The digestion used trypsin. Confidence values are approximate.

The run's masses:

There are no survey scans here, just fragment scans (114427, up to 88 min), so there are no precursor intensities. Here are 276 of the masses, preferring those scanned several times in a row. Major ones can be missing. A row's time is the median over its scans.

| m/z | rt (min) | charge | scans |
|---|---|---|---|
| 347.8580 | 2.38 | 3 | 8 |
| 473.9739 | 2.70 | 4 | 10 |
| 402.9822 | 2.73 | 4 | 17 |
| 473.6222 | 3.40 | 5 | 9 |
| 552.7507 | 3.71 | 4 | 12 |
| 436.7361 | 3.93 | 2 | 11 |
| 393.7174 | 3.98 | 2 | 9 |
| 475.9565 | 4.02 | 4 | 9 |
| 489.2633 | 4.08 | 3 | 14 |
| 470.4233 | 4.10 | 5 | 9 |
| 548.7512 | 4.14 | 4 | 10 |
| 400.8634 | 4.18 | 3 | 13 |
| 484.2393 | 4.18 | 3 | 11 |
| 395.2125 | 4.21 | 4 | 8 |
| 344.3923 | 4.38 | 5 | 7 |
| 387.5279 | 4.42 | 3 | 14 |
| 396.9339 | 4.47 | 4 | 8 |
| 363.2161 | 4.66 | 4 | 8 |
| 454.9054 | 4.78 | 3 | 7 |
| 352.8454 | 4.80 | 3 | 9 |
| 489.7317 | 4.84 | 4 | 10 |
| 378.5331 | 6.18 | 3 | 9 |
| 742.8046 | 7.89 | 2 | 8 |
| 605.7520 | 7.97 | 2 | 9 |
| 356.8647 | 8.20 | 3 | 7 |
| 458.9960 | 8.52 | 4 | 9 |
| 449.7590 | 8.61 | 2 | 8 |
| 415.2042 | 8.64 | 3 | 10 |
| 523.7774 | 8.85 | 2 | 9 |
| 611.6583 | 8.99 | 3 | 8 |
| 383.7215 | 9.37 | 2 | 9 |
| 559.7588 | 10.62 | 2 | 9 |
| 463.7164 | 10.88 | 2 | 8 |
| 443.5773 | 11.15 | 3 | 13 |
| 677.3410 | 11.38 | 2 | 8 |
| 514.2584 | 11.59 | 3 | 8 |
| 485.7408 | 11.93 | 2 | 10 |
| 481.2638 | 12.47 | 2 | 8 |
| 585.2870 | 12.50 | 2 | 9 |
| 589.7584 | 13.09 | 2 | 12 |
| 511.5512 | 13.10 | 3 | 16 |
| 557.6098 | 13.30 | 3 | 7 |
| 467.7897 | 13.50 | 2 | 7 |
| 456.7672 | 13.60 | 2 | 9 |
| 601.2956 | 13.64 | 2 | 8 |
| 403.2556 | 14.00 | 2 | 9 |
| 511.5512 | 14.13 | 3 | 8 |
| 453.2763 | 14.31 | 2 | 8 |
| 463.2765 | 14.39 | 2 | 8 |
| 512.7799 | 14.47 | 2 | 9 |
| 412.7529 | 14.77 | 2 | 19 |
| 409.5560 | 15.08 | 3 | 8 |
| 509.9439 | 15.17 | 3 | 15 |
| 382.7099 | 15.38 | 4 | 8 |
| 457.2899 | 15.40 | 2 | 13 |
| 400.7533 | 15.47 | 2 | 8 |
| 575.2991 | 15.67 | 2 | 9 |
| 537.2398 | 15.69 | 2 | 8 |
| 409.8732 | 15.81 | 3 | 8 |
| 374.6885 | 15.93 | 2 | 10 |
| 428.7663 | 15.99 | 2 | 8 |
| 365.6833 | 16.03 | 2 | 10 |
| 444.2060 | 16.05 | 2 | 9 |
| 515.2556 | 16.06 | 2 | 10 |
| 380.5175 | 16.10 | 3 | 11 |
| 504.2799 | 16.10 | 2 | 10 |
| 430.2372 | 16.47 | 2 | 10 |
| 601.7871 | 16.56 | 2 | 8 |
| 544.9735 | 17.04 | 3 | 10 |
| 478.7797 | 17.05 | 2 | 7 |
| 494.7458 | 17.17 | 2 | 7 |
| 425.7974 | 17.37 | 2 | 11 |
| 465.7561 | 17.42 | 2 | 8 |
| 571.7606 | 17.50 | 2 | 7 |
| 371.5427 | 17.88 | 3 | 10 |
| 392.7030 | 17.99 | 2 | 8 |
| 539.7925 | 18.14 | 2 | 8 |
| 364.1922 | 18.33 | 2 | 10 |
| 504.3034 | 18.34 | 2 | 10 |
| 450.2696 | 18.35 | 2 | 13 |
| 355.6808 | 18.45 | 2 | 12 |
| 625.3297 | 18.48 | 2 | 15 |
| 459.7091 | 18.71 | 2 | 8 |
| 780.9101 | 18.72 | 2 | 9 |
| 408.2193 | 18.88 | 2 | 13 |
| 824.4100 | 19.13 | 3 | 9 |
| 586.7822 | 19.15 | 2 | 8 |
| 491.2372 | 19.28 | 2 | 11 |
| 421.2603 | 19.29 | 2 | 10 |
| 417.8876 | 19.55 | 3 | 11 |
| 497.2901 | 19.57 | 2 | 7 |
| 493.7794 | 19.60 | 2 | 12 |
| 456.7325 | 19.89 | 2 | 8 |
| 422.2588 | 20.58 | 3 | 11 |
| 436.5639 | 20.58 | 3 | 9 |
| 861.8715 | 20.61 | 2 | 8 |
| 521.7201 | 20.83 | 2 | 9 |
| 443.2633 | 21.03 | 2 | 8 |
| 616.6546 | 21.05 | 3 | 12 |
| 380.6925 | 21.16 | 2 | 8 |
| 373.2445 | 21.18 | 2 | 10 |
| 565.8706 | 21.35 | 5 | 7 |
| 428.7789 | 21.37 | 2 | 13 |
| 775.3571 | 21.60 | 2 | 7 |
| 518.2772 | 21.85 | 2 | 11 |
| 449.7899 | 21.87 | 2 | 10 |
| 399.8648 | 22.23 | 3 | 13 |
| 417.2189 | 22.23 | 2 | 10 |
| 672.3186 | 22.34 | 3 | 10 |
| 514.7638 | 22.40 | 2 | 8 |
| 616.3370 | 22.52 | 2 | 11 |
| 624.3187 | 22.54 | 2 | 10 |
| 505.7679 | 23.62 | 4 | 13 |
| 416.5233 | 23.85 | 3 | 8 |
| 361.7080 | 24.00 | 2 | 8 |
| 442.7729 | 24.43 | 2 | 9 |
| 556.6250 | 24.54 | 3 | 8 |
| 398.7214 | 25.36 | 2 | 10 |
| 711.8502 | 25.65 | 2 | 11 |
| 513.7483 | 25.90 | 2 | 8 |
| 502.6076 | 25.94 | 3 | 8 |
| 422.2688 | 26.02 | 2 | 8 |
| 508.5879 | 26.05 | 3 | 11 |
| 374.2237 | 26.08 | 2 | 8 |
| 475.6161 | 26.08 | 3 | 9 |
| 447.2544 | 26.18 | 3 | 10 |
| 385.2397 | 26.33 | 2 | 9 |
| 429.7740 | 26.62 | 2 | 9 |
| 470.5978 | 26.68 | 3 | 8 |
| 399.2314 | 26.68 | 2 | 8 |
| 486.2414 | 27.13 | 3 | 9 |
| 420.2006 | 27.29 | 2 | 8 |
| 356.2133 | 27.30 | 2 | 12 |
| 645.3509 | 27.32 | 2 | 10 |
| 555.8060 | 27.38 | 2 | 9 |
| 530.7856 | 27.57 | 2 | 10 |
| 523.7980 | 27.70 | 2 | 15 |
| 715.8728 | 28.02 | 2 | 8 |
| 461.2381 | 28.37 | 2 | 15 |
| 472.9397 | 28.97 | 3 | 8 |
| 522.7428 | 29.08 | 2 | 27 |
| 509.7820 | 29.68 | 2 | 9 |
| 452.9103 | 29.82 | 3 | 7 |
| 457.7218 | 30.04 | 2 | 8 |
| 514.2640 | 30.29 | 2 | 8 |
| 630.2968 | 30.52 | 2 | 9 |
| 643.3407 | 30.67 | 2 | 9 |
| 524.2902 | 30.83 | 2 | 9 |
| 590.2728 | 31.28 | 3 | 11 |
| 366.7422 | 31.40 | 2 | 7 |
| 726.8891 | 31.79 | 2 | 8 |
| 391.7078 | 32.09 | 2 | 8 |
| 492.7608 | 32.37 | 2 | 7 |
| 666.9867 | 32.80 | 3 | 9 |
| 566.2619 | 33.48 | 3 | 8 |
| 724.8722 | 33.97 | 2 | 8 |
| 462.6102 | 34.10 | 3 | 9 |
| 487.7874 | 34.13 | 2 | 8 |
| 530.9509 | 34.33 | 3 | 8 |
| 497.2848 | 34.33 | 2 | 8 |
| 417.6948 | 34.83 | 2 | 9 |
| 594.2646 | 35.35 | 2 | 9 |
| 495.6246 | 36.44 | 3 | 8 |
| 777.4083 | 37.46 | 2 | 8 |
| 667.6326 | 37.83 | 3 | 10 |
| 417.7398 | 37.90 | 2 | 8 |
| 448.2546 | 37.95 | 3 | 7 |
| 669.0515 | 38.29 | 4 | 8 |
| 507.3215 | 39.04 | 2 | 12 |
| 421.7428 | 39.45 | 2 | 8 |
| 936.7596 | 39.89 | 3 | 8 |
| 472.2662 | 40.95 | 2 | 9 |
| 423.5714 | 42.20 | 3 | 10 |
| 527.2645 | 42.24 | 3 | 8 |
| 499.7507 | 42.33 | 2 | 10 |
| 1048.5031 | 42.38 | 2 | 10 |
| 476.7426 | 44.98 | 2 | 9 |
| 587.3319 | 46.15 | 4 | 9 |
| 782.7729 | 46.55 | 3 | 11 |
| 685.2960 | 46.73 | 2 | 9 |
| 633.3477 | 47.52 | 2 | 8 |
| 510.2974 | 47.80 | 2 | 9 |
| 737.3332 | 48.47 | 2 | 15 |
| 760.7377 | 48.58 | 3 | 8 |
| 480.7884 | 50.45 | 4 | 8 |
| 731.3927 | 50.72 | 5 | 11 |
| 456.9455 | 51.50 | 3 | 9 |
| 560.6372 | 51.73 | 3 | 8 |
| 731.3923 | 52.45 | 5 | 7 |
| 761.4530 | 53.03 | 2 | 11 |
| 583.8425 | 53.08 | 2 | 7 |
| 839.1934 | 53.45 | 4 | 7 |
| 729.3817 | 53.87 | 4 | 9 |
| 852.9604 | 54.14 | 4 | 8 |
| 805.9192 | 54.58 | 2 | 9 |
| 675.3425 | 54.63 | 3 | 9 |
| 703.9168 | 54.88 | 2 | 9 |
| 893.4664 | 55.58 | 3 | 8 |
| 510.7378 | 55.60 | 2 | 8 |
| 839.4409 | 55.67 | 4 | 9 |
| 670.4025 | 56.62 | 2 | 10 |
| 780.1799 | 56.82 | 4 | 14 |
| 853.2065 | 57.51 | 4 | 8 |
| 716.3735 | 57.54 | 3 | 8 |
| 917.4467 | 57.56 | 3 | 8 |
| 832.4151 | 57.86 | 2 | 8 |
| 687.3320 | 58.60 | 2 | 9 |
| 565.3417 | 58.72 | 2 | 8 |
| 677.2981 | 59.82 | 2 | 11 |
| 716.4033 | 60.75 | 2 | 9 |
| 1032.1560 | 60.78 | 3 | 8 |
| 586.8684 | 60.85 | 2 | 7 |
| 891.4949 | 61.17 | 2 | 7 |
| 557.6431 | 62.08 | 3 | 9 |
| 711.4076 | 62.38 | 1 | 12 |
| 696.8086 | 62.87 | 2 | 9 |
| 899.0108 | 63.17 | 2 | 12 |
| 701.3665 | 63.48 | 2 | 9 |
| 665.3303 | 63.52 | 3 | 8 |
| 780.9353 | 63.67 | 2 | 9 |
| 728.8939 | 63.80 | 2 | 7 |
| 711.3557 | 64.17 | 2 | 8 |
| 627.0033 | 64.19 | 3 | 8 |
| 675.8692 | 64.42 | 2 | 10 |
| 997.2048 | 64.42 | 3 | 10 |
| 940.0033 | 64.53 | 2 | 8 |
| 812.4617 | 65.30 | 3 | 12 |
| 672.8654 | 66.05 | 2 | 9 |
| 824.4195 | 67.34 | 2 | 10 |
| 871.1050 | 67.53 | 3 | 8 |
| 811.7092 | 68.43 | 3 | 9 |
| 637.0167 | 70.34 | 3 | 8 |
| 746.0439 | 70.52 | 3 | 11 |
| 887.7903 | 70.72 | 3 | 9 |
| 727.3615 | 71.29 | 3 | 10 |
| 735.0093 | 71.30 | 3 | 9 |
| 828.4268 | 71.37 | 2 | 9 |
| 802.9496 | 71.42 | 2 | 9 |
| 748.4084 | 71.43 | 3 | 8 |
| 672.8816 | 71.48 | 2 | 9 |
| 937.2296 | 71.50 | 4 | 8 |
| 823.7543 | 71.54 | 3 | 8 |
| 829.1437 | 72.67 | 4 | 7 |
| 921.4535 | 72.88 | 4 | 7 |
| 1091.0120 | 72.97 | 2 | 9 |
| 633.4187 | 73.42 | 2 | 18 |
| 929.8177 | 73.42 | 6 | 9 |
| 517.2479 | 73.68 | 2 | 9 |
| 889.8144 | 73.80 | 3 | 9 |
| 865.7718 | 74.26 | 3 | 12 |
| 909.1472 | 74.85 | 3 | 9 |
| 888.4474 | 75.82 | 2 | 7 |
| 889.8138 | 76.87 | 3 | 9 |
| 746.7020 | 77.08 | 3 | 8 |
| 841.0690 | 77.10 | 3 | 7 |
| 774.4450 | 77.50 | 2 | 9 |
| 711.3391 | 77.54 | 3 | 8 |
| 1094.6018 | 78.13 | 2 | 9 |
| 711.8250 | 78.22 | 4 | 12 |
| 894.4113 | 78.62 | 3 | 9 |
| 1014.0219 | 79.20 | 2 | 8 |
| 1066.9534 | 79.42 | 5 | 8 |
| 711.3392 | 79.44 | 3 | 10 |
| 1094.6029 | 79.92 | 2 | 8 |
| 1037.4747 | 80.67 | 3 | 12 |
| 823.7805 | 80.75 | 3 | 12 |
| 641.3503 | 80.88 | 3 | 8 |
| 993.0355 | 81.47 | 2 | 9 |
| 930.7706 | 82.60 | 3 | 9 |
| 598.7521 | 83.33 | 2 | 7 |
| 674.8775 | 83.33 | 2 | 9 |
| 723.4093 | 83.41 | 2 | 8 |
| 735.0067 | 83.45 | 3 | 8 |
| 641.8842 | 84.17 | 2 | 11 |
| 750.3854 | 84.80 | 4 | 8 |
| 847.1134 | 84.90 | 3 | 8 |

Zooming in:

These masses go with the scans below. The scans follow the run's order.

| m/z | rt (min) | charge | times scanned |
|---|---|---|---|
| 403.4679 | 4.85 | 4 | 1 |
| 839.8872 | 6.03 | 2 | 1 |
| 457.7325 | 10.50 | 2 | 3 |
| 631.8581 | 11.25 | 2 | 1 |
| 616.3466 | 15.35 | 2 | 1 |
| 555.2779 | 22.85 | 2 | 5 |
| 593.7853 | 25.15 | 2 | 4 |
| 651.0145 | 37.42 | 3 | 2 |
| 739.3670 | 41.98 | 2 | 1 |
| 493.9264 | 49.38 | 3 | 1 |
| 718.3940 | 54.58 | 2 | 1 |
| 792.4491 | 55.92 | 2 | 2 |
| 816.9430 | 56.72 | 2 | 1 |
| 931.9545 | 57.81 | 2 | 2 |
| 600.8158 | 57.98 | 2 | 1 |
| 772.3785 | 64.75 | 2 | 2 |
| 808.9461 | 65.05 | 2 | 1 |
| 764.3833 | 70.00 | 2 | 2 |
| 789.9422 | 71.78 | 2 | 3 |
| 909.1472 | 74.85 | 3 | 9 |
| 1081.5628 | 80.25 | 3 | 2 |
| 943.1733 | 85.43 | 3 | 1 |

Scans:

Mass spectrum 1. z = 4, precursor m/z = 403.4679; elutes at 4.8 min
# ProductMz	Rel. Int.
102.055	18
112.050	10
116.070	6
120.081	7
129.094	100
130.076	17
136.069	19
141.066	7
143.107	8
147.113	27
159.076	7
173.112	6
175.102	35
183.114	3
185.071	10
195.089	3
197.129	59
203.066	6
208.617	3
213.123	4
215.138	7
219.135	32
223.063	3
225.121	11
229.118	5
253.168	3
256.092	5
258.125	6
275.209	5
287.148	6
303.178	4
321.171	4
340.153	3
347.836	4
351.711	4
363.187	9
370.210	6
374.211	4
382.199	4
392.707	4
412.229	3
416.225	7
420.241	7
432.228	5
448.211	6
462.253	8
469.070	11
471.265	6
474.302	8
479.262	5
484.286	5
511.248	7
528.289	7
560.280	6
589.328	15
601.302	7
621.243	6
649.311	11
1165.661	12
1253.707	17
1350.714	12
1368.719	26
Possible peptides:
1. ELDSAQKHIDAGAKK [0.80]
2. ELDSAQKHLDAGAKK [0.20]
Peaks accounted for, assuming the first: 102.06 a(1), 147.11 y(1), 215.14 a(2), 225.12 b(2)-H2O, 275.21 y(2), 340.15 b(3)-H2O, 351.71 y(7) 2+, 420.24 y(8) 2+, 474.30 y(5), 484.29 y(9) 2+, 560.28 b(10)-H2O 2+, 589.33 y(6), 1253.71 y(12), 1350.71 y(13)-H2O, 1368.72 y(13)

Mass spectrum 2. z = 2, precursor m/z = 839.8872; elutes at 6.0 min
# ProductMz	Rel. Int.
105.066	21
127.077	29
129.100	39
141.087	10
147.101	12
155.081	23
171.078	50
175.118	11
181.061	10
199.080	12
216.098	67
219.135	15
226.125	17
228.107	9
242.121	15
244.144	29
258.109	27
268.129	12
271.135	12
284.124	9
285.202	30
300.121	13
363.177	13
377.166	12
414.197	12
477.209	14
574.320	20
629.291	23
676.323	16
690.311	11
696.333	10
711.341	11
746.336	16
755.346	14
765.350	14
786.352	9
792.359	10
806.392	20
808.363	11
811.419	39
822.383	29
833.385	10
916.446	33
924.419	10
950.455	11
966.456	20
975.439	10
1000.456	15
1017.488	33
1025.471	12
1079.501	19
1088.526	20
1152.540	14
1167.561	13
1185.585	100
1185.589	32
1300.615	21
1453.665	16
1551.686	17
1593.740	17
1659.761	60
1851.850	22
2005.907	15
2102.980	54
Possible peptides:
1. SQYDPATSGANSQQPK [0.90]
Peaks accounted for: 216.10 b(2), 284.12 internal-DPA, 414.20 internal-PATSG, 916.45 y(9), 1000.46 y(10)-NH3, 1017.49 y(10), 1088.53 y(11), 1167.56 y(12)-H2O, 1185.59 y(12), 1300.62 y(13)

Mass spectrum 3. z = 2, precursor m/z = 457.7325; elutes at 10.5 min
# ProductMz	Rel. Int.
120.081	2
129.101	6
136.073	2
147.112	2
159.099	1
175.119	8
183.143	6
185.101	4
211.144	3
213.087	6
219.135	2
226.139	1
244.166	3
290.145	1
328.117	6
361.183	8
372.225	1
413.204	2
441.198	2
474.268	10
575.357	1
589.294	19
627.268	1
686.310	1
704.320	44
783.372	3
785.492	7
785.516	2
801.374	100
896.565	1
Possible peptides:
1. LPDDIADR [0.99]
Peaks accounted for: 175.12 y(1), 211.14 b(2), 213.09 internal-PD, 290.15 y(2), 361.18 y(3), 413.20 a(4), 441.20 b(4), 474.27 y(4), 589.29 y(5), 686.31 y(6)-H2O, 704.32 y(6), 801.37 y(7)

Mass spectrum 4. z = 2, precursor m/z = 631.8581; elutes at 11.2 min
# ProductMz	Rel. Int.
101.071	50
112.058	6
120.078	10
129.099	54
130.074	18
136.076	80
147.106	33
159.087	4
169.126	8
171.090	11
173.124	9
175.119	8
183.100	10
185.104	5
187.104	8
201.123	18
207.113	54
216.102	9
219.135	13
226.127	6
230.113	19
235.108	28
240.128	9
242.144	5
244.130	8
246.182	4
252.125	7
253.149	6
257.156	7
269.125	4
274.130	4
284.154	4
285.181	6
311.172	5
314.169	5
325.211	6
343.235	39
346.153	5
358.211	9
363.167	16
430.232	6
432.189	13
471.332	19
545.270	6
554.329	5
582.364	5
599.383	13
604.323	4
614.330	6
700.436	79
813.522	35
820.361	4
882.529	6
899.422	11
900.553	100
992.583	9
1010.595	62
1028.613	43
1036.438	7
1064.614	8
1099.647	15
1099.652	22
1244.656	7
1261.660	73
Possible peptides:
1. YAQSITQKPVK [0.99]
Peaks accounted for: 101.07 imm Q, 136.08 imm Y, 201.12 internal-SI, 207.11 a(2), 230.11 internal-TQ, 235.11 b(2), 246.18 y(2), 343.24 y(3), 358.21 internal-TQK, 363.17 b(3), 430.23 internal-QSIT, 432.19 b(4)-H2O, 471.33 y(4), 545.27 b(5)-H2O, 582.36 y(5)-NH3, 599.38 y(5), 700.44 y(6), 813.52 y(7), 900.55 y(8), 1010.60 y(9)-H2O, 1028.61 y(9), 1099.65 y(10)

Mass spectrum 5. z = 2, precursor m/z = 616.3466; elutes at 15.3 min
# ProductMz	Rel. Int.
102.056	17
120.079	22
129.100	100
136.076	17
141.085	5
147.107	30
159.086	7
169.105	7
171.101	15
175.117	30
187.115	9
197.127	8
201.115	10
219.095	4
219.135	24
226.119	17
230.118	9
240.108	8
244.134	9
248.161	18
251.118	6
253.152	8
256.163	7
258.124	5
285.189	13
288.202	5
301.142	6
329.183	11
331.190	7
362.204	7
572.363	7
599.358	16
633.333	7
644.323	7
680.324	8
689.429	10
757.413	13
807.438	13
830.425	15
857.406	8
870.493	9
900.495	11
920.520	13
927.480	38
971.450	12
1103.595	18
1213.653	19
Possible peptides:
1. KGDEITILNTK [0.90]
Peaks accounted for: 102.06 imm E, 248.16 y(2), 362.20 y(3), 644.32 b(6), 757.41 b(7), 870.49 b(8), 1103.60 y(10)

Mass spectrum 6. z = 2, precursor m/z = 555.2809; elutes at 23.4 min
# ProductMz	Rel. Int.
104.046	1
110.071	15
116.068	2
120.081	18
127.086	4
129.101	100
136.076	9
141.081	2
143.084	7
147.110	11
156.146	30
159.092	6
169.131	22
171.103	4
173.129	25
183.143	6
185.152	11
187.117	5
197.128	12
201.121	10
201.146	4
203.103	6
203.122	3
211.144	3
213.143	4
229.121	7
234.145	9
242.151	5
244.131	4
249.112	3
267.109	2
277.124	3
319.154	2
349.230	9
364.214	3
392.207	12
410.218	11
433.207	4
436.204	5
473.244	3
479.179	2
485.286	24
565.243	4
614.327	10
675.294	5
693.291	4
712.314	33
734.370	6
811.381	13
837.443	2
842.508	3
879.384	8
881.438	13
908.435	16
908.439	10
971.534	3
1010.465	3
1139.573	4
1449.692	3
Possible peptides:
1. SLPVFESDSK via the M+1 peak [0.99]
Peaks accounted for: 120.08 imm F, 129.10 y(1)-H2O, 173.13 a(2), 201.12 b(2), 234.15 y(2), 436.20 y(4), 479.18 internal-FESD, 565.24 y(5), 675.29 internal-PVFESD, 712.31 y(6), 811.38 y(7), 908.44 y(8)

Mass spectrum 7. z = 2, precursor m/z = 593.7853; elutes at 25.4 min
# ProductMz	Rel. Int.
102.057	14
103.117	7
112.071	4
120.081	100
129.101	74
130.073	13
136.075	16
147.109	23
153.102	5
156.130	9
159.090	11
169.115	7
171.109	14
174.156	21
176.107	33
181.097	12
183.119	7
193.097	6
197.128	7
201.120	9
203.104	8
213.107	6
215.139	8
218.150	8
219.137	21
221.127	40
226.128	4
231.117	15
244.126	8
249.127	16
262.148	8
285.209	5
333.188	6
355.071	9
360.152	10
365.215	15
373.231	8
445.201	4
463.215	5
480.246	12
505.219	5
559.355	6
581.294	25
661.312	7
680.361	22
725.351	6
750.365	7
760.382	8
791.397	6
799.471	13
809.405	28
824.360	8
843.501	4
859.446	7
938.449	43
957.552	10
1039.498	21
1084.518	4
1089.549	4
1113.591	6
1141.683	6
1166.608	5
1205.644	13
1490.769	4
Possible peptides:
1. FTEEVTDFAK [0.99]
Peaks accounted for: 120.08 imm F, 201.12 y(2)-NH3, 218.15 y(2), 221.13 a(2), 231.12 b(2)-H2O, 249.13 b(2), 360.15 b(3)-H2O, 365.22 y(3), 463.22 y(4)-NH3, 480.25 y(4), 581.29 y(5), 680.36 y(6), 791.40 y(7)-H2O, 809.41 y(7), 938.45 y(8), 1039.50 y(9)

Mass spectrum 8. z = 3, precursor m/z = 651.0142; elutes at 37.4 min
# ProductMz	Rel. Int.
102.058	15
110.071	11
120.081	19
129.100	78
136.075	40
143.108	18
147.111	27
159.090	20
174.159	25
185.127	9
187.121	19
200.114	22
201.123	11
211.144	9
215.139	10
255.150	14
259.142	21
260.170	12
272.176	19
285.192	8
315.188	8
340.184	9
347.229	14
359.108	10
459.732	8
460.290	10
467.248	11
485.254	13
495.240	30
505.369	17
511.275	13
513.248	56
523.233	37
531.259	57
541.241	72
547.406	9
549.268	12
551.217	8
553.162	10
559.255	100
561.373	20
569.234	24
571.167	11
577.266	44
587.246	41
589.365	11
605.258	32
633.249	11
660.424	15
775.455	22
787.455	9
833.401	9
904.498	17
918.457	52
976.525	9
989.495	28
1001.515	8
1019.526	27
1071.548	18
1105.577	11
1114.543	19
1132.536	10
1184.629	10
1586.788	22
Possible peptides:
1. ITKPLESYDEDVTLSLK [0.90]
Peaks accounted for: 136.08 imm Y, 147.11 y(1), 215.14 b(2), 272.18 y(5)-H2O 2+, 347.23 y(3), 660.42 y(6), 775.46 y(7), 904.50 y(8), 1001.52 y(9)-H2O, 1019.53 y(9), 1586.79 b(14)-H2O

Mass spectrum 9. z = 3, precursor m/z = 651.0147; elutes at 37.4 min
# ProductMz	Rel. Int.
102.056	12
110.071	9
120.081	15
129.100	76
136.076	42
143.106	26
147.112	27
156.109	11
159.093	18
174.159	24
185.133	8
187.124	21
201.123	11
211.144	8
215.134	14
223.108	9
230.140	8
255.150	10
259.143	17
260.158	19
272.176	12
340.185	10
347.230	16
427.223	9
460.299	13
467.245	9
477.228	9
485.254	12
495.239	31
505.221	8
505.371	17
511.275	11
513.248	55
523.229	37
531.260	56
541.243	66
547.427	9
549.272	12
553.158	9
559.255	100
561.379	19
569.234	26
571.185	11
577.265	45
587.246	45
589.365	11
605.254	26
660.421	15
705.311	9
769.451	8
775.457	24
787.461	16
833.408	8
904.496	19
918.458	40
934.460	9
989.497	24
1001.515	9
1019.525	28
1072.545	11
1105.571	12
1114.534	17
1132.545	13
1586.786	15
The same precursor as scan 8 and at about the same time. Shared peaks include that scan's y(1), y(3), y(6), y(7), y(8) and y(9).
Possible peptides:
1. ITKPLESYDEDVTLSLK [0.90]
Peaks accounted for: 102.06 imm E, 136.08 imm Y, 147.11 y(1), 272.18 y(5)-H2O 2+, 347.23 y(3), 660.42 y(6), 769.45 b(7), 775.46 y(7), 904.50 y(8), 1001.52 y(9)-H2O, 1019.53 y(9), 1586.79 b(14)-H2O

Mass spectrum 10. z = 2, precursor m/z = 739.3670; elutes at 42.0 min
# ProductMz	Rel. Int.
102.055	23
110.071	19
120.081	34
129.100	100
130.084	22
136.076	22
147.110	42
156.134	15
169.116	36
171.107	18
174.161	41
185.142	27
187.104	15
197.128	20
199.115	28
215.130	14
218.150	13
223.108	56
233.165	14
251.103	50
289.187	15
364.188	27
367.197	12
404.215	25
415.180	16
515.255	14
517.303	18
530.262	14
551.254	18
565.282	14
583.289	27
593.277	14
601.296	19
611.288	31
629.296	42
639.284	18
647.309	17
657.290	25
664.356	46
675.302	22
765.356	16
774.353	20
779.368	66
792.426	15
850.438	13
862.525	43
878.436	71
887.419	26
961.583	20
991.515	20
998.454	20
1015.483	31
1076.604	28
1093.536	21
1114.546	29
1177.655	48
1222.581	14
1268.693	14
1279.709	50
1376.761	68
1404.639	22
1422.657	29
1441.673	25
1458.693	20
Possible peptides:
1. SYLVQIDEYYGK [0.99]
Peaks accounted for: 102.06 imm E, 130.08 y(1)-NH3, 136.08 imm Y, 147.11 y(1), 223.11 a(2), 251.10 b(2), 364.19 b(3), 367.20 y(3), 530.26 y(4), 887.42 y(7), 998.45 y(8)-NH3, 1015.48 y(8), 1093.54 b(9)-H2O, 1114.55 y(9)

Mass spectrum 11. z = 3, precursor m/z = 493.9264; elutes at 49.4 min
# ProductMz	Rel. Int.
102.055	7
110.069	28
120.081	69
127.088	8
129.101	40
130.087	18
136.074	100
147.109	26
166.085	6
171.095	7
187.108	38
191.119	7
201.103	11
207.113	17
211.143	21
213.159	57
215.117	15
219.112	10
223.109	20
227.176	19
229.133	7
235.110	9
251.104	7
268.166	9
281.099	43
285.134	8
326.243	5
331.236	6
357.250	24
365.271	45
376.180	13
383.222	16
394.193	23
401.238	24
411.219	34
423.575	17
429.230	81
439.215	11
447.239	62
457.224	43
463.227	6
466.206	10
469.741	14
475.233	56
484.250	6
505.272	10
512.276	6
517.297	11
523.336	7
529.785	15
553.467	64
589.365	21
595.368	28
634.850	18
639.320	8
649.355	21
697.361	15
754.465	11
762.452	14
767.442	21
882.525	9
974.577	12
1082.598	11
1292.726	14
Possible peptides:
1. YSFAEQLFHPLK [0.80]
Peaks accounted for: 102.06 imm E, 120.08 imm F, 129.10 y(1)-H2O, 130.09 y(1)-NH3, 136.07 imm Y, 223.11 a(2), 251.10 b(2), 357.25 y(3), 754.47 y(6), 882.53 y(7), 1082.60 y(9)

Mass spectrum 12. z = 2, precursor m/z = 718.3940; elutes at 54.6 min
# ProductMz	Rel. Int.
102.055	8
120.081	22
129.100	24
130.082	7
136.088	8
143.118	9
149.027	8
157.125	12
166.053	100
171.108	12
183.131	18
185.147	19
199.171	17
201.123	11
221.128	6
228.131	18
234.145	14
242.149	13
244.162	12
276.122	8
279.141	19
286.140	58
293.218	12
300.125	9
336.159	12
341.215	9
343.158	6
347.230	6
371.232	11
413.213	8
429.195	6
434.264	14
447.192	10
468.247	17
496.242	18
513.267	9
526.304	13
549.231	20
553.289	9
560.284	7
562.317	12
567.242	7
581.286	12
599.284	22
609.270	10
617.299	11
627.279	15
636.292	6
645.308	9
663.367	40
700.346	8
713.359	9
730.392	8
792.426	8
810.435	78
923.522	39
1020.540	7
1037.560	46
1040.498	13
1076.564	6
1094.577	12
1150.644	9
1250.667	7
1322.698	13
Possible peptides:
1. LGDLNLFTQSLSK [0.99]
Peaks accounted for: 120.08 imm F, 143.12 a(2), 234.15 y(2), 286.14 b(3), 347.23 y(3), 434.26 y(4), 496.24 b(5)-NH3, 513.27 b(5), 562.32 y(5), 663.37 y(6), 792.43 y(7)-H2O, 810.44 y(7), 923.52 y(8), 1020.54 y(9)-NH3, 1037.56 y(9), 1150.64 y(10), 1322.70 y(12)

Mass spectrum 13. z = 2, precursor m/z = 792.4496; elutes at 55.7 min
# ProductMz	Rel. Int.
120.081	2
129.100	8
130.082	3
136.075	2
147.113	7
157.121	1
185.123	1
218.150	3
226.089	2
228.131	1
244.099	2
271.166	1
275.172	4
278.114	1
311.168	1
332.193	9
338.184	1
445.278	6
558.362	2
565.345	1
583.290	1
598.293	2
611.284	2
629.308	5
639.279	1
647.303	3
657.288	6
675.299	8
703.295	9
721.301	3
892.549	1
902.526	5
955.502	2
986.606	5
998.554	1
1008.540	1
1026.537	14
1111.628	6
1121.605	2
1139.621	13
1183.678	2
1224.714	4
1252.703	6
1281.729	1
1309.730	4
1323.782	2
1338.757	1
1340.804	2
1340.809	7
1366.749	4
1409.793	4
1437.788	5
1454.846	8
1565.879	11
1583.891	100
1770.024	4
Possible peptides:
1. ENPTRPFLAILGGAK [0.99]
Peaks accounted for: 120.08 imm F, 147.11 y(1), 218.15 y(2), 275.17 y(3), 332.19 y(4), 445.28 y(5), 558.36 y(6), 598.29 b(5), 955.50 b(8), 986.61 y(10), 1026.54 b(9), 1111.63 a(10), 1121.61 b(10)-H2O, 1139.62 b(10), 1224.71 a(11), 1252.70 b(11), 1281.73 a(12), 1309.73 b(12), 1323.78 y(13)-NH3, 1338.76 a(13), 1340.80 y(13), 1366.75 b(13), 1409.79 a(14), 1437.79 b(14), 1454.85 y(14), 1583.89 p

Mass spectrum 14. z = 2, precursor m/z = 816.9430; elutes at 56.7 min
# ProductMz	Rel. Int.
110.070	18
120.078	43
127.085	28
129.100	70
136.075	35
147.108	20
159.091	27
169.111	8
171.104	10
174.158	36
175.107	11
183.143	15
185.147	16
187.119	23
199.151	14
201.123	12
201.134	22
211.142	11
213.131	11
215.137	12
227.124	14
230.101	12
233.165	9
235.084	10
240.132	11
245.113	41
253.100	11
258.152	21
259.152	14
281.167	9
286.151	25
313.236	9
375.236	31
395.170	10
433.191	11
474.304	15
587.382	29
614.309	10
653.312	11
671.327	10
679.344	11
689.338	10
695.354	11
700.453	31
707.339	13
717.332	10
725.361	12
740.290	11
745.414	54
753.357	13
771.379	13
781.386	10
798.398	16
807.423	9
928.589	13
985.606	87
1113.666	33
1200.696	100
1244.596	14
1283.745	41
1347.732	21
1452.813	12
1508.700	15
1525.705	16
Possible peptides:
1. VWM[Oxidation]SQGDIILVSLR [0.99]
Peaks accounted for: 159.09 imm W, 375.24 y(3), 433.19 b(3), 474.30 y(4), 928.59 y(8), 985.61 y(9), 1113.67 y(10), 1200.70 y(11), 1347.73 y(12)

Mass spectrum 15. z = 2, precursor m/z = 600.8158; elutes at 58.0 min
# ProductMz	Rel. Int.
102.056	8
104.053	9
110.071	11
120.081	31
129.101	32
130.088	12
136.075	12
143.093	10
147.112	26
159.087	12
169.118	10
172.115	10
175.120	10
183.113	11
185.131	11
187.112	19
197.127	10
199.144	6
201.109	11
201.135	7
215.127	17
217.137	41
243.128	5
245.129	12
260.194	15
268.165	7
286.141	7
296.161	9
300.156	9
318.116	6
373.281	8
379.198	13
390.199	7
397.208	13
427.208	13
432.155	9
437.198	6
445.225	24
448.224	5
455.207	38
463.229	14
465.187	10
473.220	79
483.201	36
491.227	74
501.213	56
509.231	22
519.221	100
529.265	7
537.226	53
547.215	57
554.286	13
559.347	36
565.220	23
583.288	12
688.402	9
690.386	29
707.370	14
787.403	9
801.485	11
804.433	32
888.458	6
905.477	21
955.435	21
Possible peptides:
1. [Gln->pyro-Glu]-QALTNMGEILK [0.99]
Peaks accounted for: 102.06 imm E, 104.05 imm M, 129.10 y(1)-H2O, 130.09 y(1)-NH3, 147.11 y(1), 260.19 y(2), 268.17 a(3), 296.16 b(3), 373.28 y(3), 379.20 b(4)-H2O, 397.21 b(4), 559.35 y(5), 690.39 y(6), 787.40 y(7)-NH3, 804.43 y(7), 888.46 y(8)-NH3, 905.48 y(8)

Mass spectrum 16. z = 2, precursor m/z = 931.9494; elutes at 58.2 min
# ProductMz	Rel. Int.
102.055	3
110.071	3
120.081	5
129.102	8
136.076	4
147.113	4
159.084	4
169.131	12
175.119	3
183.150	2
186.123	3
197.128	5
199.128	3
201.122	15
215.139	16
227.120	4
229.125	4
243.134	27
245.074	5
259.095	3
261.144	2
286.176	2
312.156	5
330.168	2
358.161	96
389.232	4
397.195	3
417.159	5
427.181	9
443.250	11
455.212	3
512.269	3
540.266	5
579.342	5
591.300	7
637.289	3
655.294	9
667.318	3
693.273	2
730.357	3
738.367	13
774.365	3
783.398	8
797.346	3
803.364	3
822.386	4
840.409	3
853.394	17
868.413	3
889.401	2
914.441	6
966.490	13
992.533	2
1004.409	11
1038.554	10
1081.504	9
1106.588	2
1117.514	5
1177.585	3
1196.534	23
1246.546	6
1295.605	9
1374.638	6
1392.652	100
Possible peptides:
1. IEDIPVDDIDFSDLEK [0.99]
Peaks accounted for: 102.06 imm E, 120.08 imm F, 129.10 y(1)-H2O, 147.11 y(1), 197.13 internal-PV, 215.14 a(2), 243.13 b(2), 312.16 internal-PVD, 330.17 a(3), 358.16 b(3), 427.18 internal-PVDD, 455.21 internal-EDIP, 540.27 internal-PVDDI, 591.30 y(5), 655.29 internal-PVDDID, 738.37 y(6), 853.39 y(7), 1081.50 y(9), 1196.53 y(10), 1295.61 y(11), 1374.64 y(12)-H2O, 1392.65 y(12)

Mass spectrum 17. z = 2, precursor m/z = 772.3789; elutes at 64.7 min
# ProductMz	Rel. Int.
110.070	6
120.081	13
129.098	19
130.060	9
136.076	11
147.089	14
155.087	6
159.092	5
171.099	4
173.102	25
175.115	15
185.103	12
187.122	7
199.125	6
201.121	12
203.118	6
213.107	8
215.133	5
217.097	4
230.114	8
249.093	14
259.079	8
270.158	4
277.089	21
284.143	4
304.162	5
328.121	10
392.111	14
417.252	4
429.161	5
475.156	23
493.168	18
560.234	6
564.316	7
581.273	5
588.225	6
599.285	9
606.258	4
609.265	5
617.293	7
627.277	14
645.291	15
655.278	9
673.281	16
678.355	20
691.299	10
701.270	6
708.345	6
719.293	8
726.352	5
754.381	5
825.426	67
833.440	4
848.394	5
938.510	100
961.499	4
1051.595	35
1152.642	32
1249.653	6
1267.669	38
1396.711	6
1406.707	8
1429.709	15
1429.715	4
Possible peptides:
1. M[Oxidation]EDTIIFNFIER [0.99]
Peaks accounted for: 120.08 imm F, 249.09 a(2), 277.09 b(2), 304.16 y(2), 392.11 b(3), 429.16 b(4)-CH4SO, 564.32 y(4), 678.36 y(5), 825.43 y(6), 848.39 b(7)-H2O, 938.51 y(7), 1051.60 y(8), 1152.64 y(9), 1249.65 y(10)-H2O, 1267.67 y(10), 1396.71 y(11)

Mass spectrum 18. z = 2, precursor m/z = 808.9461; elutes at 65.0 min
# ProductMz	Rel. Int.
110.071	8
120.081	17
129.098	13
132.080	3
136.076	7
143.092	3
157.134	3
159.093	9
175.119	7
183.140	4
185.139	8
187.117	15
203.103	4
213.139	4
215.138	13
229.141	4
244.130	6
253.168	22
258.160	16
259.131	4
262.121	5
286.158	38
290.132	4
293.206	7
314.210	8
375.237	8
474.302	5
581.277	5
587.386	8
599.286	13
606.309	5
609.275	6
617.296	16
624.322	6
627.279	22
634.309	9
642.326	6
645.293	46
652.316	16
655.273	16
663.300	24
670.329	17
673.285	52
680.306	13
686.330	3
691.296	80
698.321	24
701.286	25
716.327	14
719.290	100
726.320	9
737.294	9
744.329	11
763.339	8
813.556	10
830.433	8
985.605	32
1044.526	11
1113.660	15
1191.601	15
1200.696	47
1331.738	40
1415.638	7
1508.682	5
Against scan 14, this peptide measures about 15.99 Da lighter. The peaks in common include that scan's y(3), y(4), y(9), y(10) and y(11). Moved by the same mass: that scan's y(12) to 1331.74.
Possible peptides:
1. VWMSQGDIILVSLR [0.99]
Peaks accounted for: 159.09 imm W, 175.12 y(1), 258.16 a(2), 286.16 b(2), 375.24 y(3), 474.30 y(4), 587.39 y(5), 813.56 y(7), 985.61 y(9), 1113.66 y(10), 1200.70 y(11), 1331.74 y(12)

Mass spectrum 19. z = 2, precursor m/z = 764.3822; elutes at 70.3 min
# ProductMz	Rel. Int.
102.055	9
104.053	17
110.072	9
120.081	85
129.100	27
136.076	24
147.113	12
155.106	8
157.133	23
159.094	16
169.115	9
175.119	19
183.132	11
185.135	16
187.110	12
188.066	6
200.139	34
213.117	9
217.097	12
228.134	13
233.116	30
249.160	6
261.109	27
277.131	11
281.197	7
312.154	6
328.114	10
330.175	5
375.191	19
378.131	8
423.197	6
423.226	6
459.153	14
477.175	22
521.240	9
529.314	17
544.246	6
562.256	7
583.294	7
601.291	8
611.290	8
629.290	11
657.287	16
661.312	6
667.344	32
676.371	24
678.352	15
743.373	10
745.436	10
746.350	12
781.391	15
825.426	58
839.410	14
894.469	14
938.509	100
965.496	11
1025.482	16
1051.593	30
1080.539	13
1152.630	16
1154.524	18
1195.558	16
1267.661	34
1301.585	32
Against scan 17, the neutral mass is about 15.99 Da lighter. Recurring here: scan 17's y(5), y(6), y(7), y(8), y(9) and y(10).
Possible peptides:
1. MEDTIIFNFIER [0.99]
Peaks accounted for: 102.06 imm E, 104.05 imm M, 120.08 imm F, 175.12 y(1), 459.15 b(4)-H2O, 678.35 y(5), 825.43 y(6), 938.51 y(7), 1051.59 y(8), 1152.63 y(9), 1267.66 y(10)

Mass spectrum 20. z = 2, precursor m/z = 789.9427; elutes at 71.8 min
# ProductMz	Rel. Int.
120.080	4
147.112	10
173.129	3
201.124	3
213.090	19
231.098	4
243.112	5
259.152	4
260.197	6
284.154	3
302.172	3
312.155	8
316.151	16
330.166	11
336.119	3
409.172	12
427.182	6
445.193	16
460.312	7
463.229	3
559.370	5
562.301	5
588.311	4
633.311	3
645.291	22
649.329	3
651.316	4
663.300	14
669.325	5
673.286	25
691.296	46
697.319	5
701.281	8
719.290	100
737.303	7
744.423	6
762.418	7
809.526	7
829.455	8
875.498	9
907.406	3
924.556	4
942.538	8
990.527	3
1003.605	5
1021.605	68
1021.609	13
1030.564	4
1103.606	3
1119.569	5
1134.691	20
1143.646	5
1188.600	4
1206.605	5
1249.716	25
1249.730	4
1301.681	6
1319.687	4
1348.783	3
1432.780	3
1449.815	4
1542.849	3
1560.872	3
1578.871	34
Possible peptides:
1. [Acetyl]-STVDLPDHLVSLLK [0.99]
Peaks accounted for: 147.11 y(1), 213.09 b(2)-H2O, 231.10 b(2), 260.20 y(2), 302.17 a(3), 312.16 b(3)-H2O, 316.15 internal-TVD, 330.17 b(3), 427.18 b(4)-H2O, 445.19 b(4), 460.31 y(4), 463.23 internal-LPDH, 562.30 internal-PDHLV, 649.33 internal-PDHLVS, 809.53 y(7), 924.56 y(8), 1021.61 y(9), 1119.57 b(10), 1134.69 y(10), 1188.60 b(11)-H2O, 1206.61 b(11), 1249.72 y(11), 1301.68 b(12)-H2O, 1319.69 b(12), 1348.78 y(12), 1432.78 b(13), 1578.87 p

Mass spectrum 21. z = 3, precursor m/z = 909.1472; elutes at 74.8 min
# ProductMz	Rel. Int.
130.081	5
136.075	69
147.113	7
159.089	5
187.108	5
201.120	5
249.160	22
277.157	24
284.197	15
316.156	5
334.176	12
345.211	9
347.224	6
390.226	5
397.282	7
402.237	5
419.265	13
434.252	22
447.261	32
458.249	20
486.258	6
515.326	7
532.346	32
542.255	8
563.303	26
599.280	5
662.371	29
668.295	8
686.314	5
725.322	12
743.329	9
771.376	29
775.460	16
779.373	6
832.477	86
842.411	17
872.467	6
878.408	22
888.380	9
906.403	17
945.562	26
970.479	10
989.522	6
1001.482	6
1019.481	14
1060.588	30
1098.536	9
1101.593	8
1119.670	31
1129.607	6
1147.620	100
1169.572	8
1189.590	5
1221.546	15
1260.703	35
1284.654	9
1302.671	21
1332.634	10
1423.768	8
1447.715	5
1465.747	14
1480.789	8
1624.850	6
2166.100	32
Possible peptides:
1. LYLGLPGSATGAGSGYISDLGLVESTVK [0.98]
Peaks accounted for: 136.08 imm Y, 147.11 y(1), 249.16 a(2), 277.16 b(2), 284.20 internal-LGL, 334.18 internal-YLG, 419.27 a(4), 447.26 b(4), 563.30 y(5), 662.37 y(6), 775.46 y(7), 832.48 y(8), 945.56 y(9), 1060.59 y(10), 1101.59 b(12), 1129.61 y(11)-H2O, 1147.62 y(11), 1260.70 y(12), 1284.65 b(15)-H2O, 1302.67 b(15), 1423.77 y(13), 1447.72 b(16)-H2O, 1480.79 y(14), 1624.85 y(16), 2166.10 y(23)
Probable co-eluting peptide: DVYGIAWASNWQYAQQAPTDPWR [z=3] - 458.25 y(3), 771.38 y(6), 842.41 y(7), 970.48 y(8), 1098.54 y(9), 1169.57 y(10), 1332.63 y(11)

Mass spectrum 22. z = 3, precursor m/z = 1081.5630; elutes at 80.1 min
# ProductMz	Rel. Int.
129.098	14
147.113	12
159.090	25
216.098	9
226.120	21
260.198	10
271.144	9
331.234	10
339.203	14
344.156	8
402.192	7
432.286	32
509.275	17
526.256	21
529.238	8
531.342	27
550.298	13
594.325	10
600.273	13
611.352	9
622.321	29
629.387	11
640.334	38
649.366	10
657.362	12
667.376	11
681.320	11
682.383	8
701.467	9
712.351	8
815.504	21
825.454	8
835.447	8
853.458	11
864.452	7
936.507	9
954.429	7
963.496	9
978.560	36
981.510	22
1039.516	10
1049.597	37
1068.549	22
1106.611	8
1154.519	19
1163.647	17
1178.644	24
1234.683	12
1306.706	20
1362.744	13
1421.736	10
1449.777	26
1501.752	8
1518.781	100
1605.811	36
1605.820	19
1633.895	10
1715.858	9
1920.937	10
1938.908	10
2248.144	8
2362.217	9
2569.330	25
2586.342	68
Possible peptides:
1. LNTGASIPQIGLGTWQSPDQEAYNAVVTALK [0.99]
Peaks accounted for: 147.11 y(1), 159.09 imm W, 216.10 internal-NT, 226.12 internal-PQ, 260.20 y(2), 331.23 y(3), 339.20 internal-IPQ, 344.16 internal-NTGA, 432.29 y(4), 526.26 b(6)-H2O, 531.34 y(5), 640.33 b(7)-NH3, 657.36 b(7), 701.47 y(7), 815.50 y(8), 864.45 b(9)-H2O, 978.56 y(9), 1039.52 y(19) 2+, 1049.60 y(10), 1178.64 y(11), 1306.71 y(12), 1421.74 y(13), 1501.75 y(14)-NH3, 1518.78 y(14), 1605.81 y(15), 1715.86 y(16)-H2O, 2248.14 y(21), 2569.33 y(24)-NH3, 2586.34 y(24)

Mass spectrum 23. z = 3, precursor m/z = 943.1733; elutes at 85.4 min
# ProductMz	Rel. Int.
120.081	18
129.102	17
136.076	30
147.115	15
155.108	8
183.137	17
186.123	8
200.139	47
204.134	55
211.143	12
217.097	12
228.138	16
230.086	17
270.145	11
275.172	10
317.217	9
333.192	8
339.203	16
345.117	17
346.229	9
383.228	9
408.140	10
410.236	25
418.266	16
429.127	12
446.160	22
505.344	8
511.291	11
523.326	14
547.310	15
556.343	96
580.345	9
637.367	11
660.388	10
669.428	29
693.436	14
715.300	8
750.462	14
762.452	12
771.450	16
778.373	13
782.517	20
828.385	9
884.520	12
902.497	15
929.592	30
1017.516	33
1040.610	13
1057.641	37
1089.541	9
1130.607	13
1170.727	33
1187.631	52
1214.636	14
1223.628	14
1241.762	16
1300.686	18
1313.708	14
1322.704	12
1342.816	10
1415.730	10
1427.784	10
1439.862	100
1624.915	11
Possible peptides:
1. NIPIQAIGLSLYEDLGLDNQIETIGK [0.99]
Peaks accounted for: 129.10 y(1)-H2O, 136.08 imm Y, 147.12 y(1), 186.12 y(2)-H2O, 200.14 a(2), 204.13 y(2), 228.14 b(2), 317.22 y(3), 339.20 internal-PIQ, 408.14 internal-YED, 418.27 y(4), 523.33 internal-PIQAI, 547.31 y(5), 580.35 internal-PIQAIG, 637.37 b(6), 660.39 y(6), 750.46 b(7), 902.50 y(8), 1017.52 y(9), 1130.61 y(10), 1187.63 y(11), 1300.69 y(12), 1415.73 y(13)

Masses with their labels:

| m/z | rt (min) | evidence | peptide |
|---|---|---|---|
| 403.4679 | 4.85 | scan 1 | ELDSAQKHIDAGAKK (I or L uncertain) |
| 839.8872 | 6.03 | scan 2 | SQYDPATSGANSQQPK |
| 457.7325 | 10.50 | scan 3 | LPDDIADR |
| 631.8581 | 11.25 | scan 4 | YAQSITQKPVK |
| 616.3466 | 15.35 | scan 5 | KGDEITILNTK |
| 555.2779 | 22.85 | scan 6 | SLPVFESDSK via the M+1 peak |
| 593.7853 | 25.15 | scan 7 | FTEEVTDFAK |
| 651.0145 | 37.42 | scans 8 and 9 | ITKPLESYDEDVTLSLK |
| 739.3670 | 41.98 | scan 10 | SYLVQIDEYYGK |
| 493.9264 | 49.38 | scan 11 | YSFAEQLFHPLK (uncertain) |
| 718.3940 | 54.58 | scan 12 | LGDLNLFTQSLSK |
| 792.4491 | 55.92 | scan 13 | ENPTRPFLAILGGAK |
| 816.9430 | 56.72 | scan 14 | VWM[Oxidation]SQGDIILVSLR |
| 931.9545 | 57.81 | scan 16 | IEDIPVDDIDFSDLEK |
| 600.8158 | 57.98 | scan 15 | [Gln->pyro-Glu]-QALTNMGEILK |
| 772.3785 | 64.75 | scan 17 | M[Oxidation]EDTIIFNFIER |
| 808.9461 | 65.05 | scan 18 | VWMSQGDIILVSLR |
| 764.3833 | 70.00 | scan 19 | MEDTIIFNFIER |
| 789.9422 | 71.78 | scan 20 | [Acetyl]-STVDLPDHLVSLLK |
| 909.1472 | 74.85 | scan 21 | LYLGLPGSATGAGSGYISDLGLVESTVK |
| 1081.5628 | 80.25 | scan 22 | LNTGASIPQIGLGTWQSPDQEAYNAVVTALK |
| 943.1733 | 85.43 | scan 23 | NIPIQAIGLSLYEDLGLDNQIETIGK |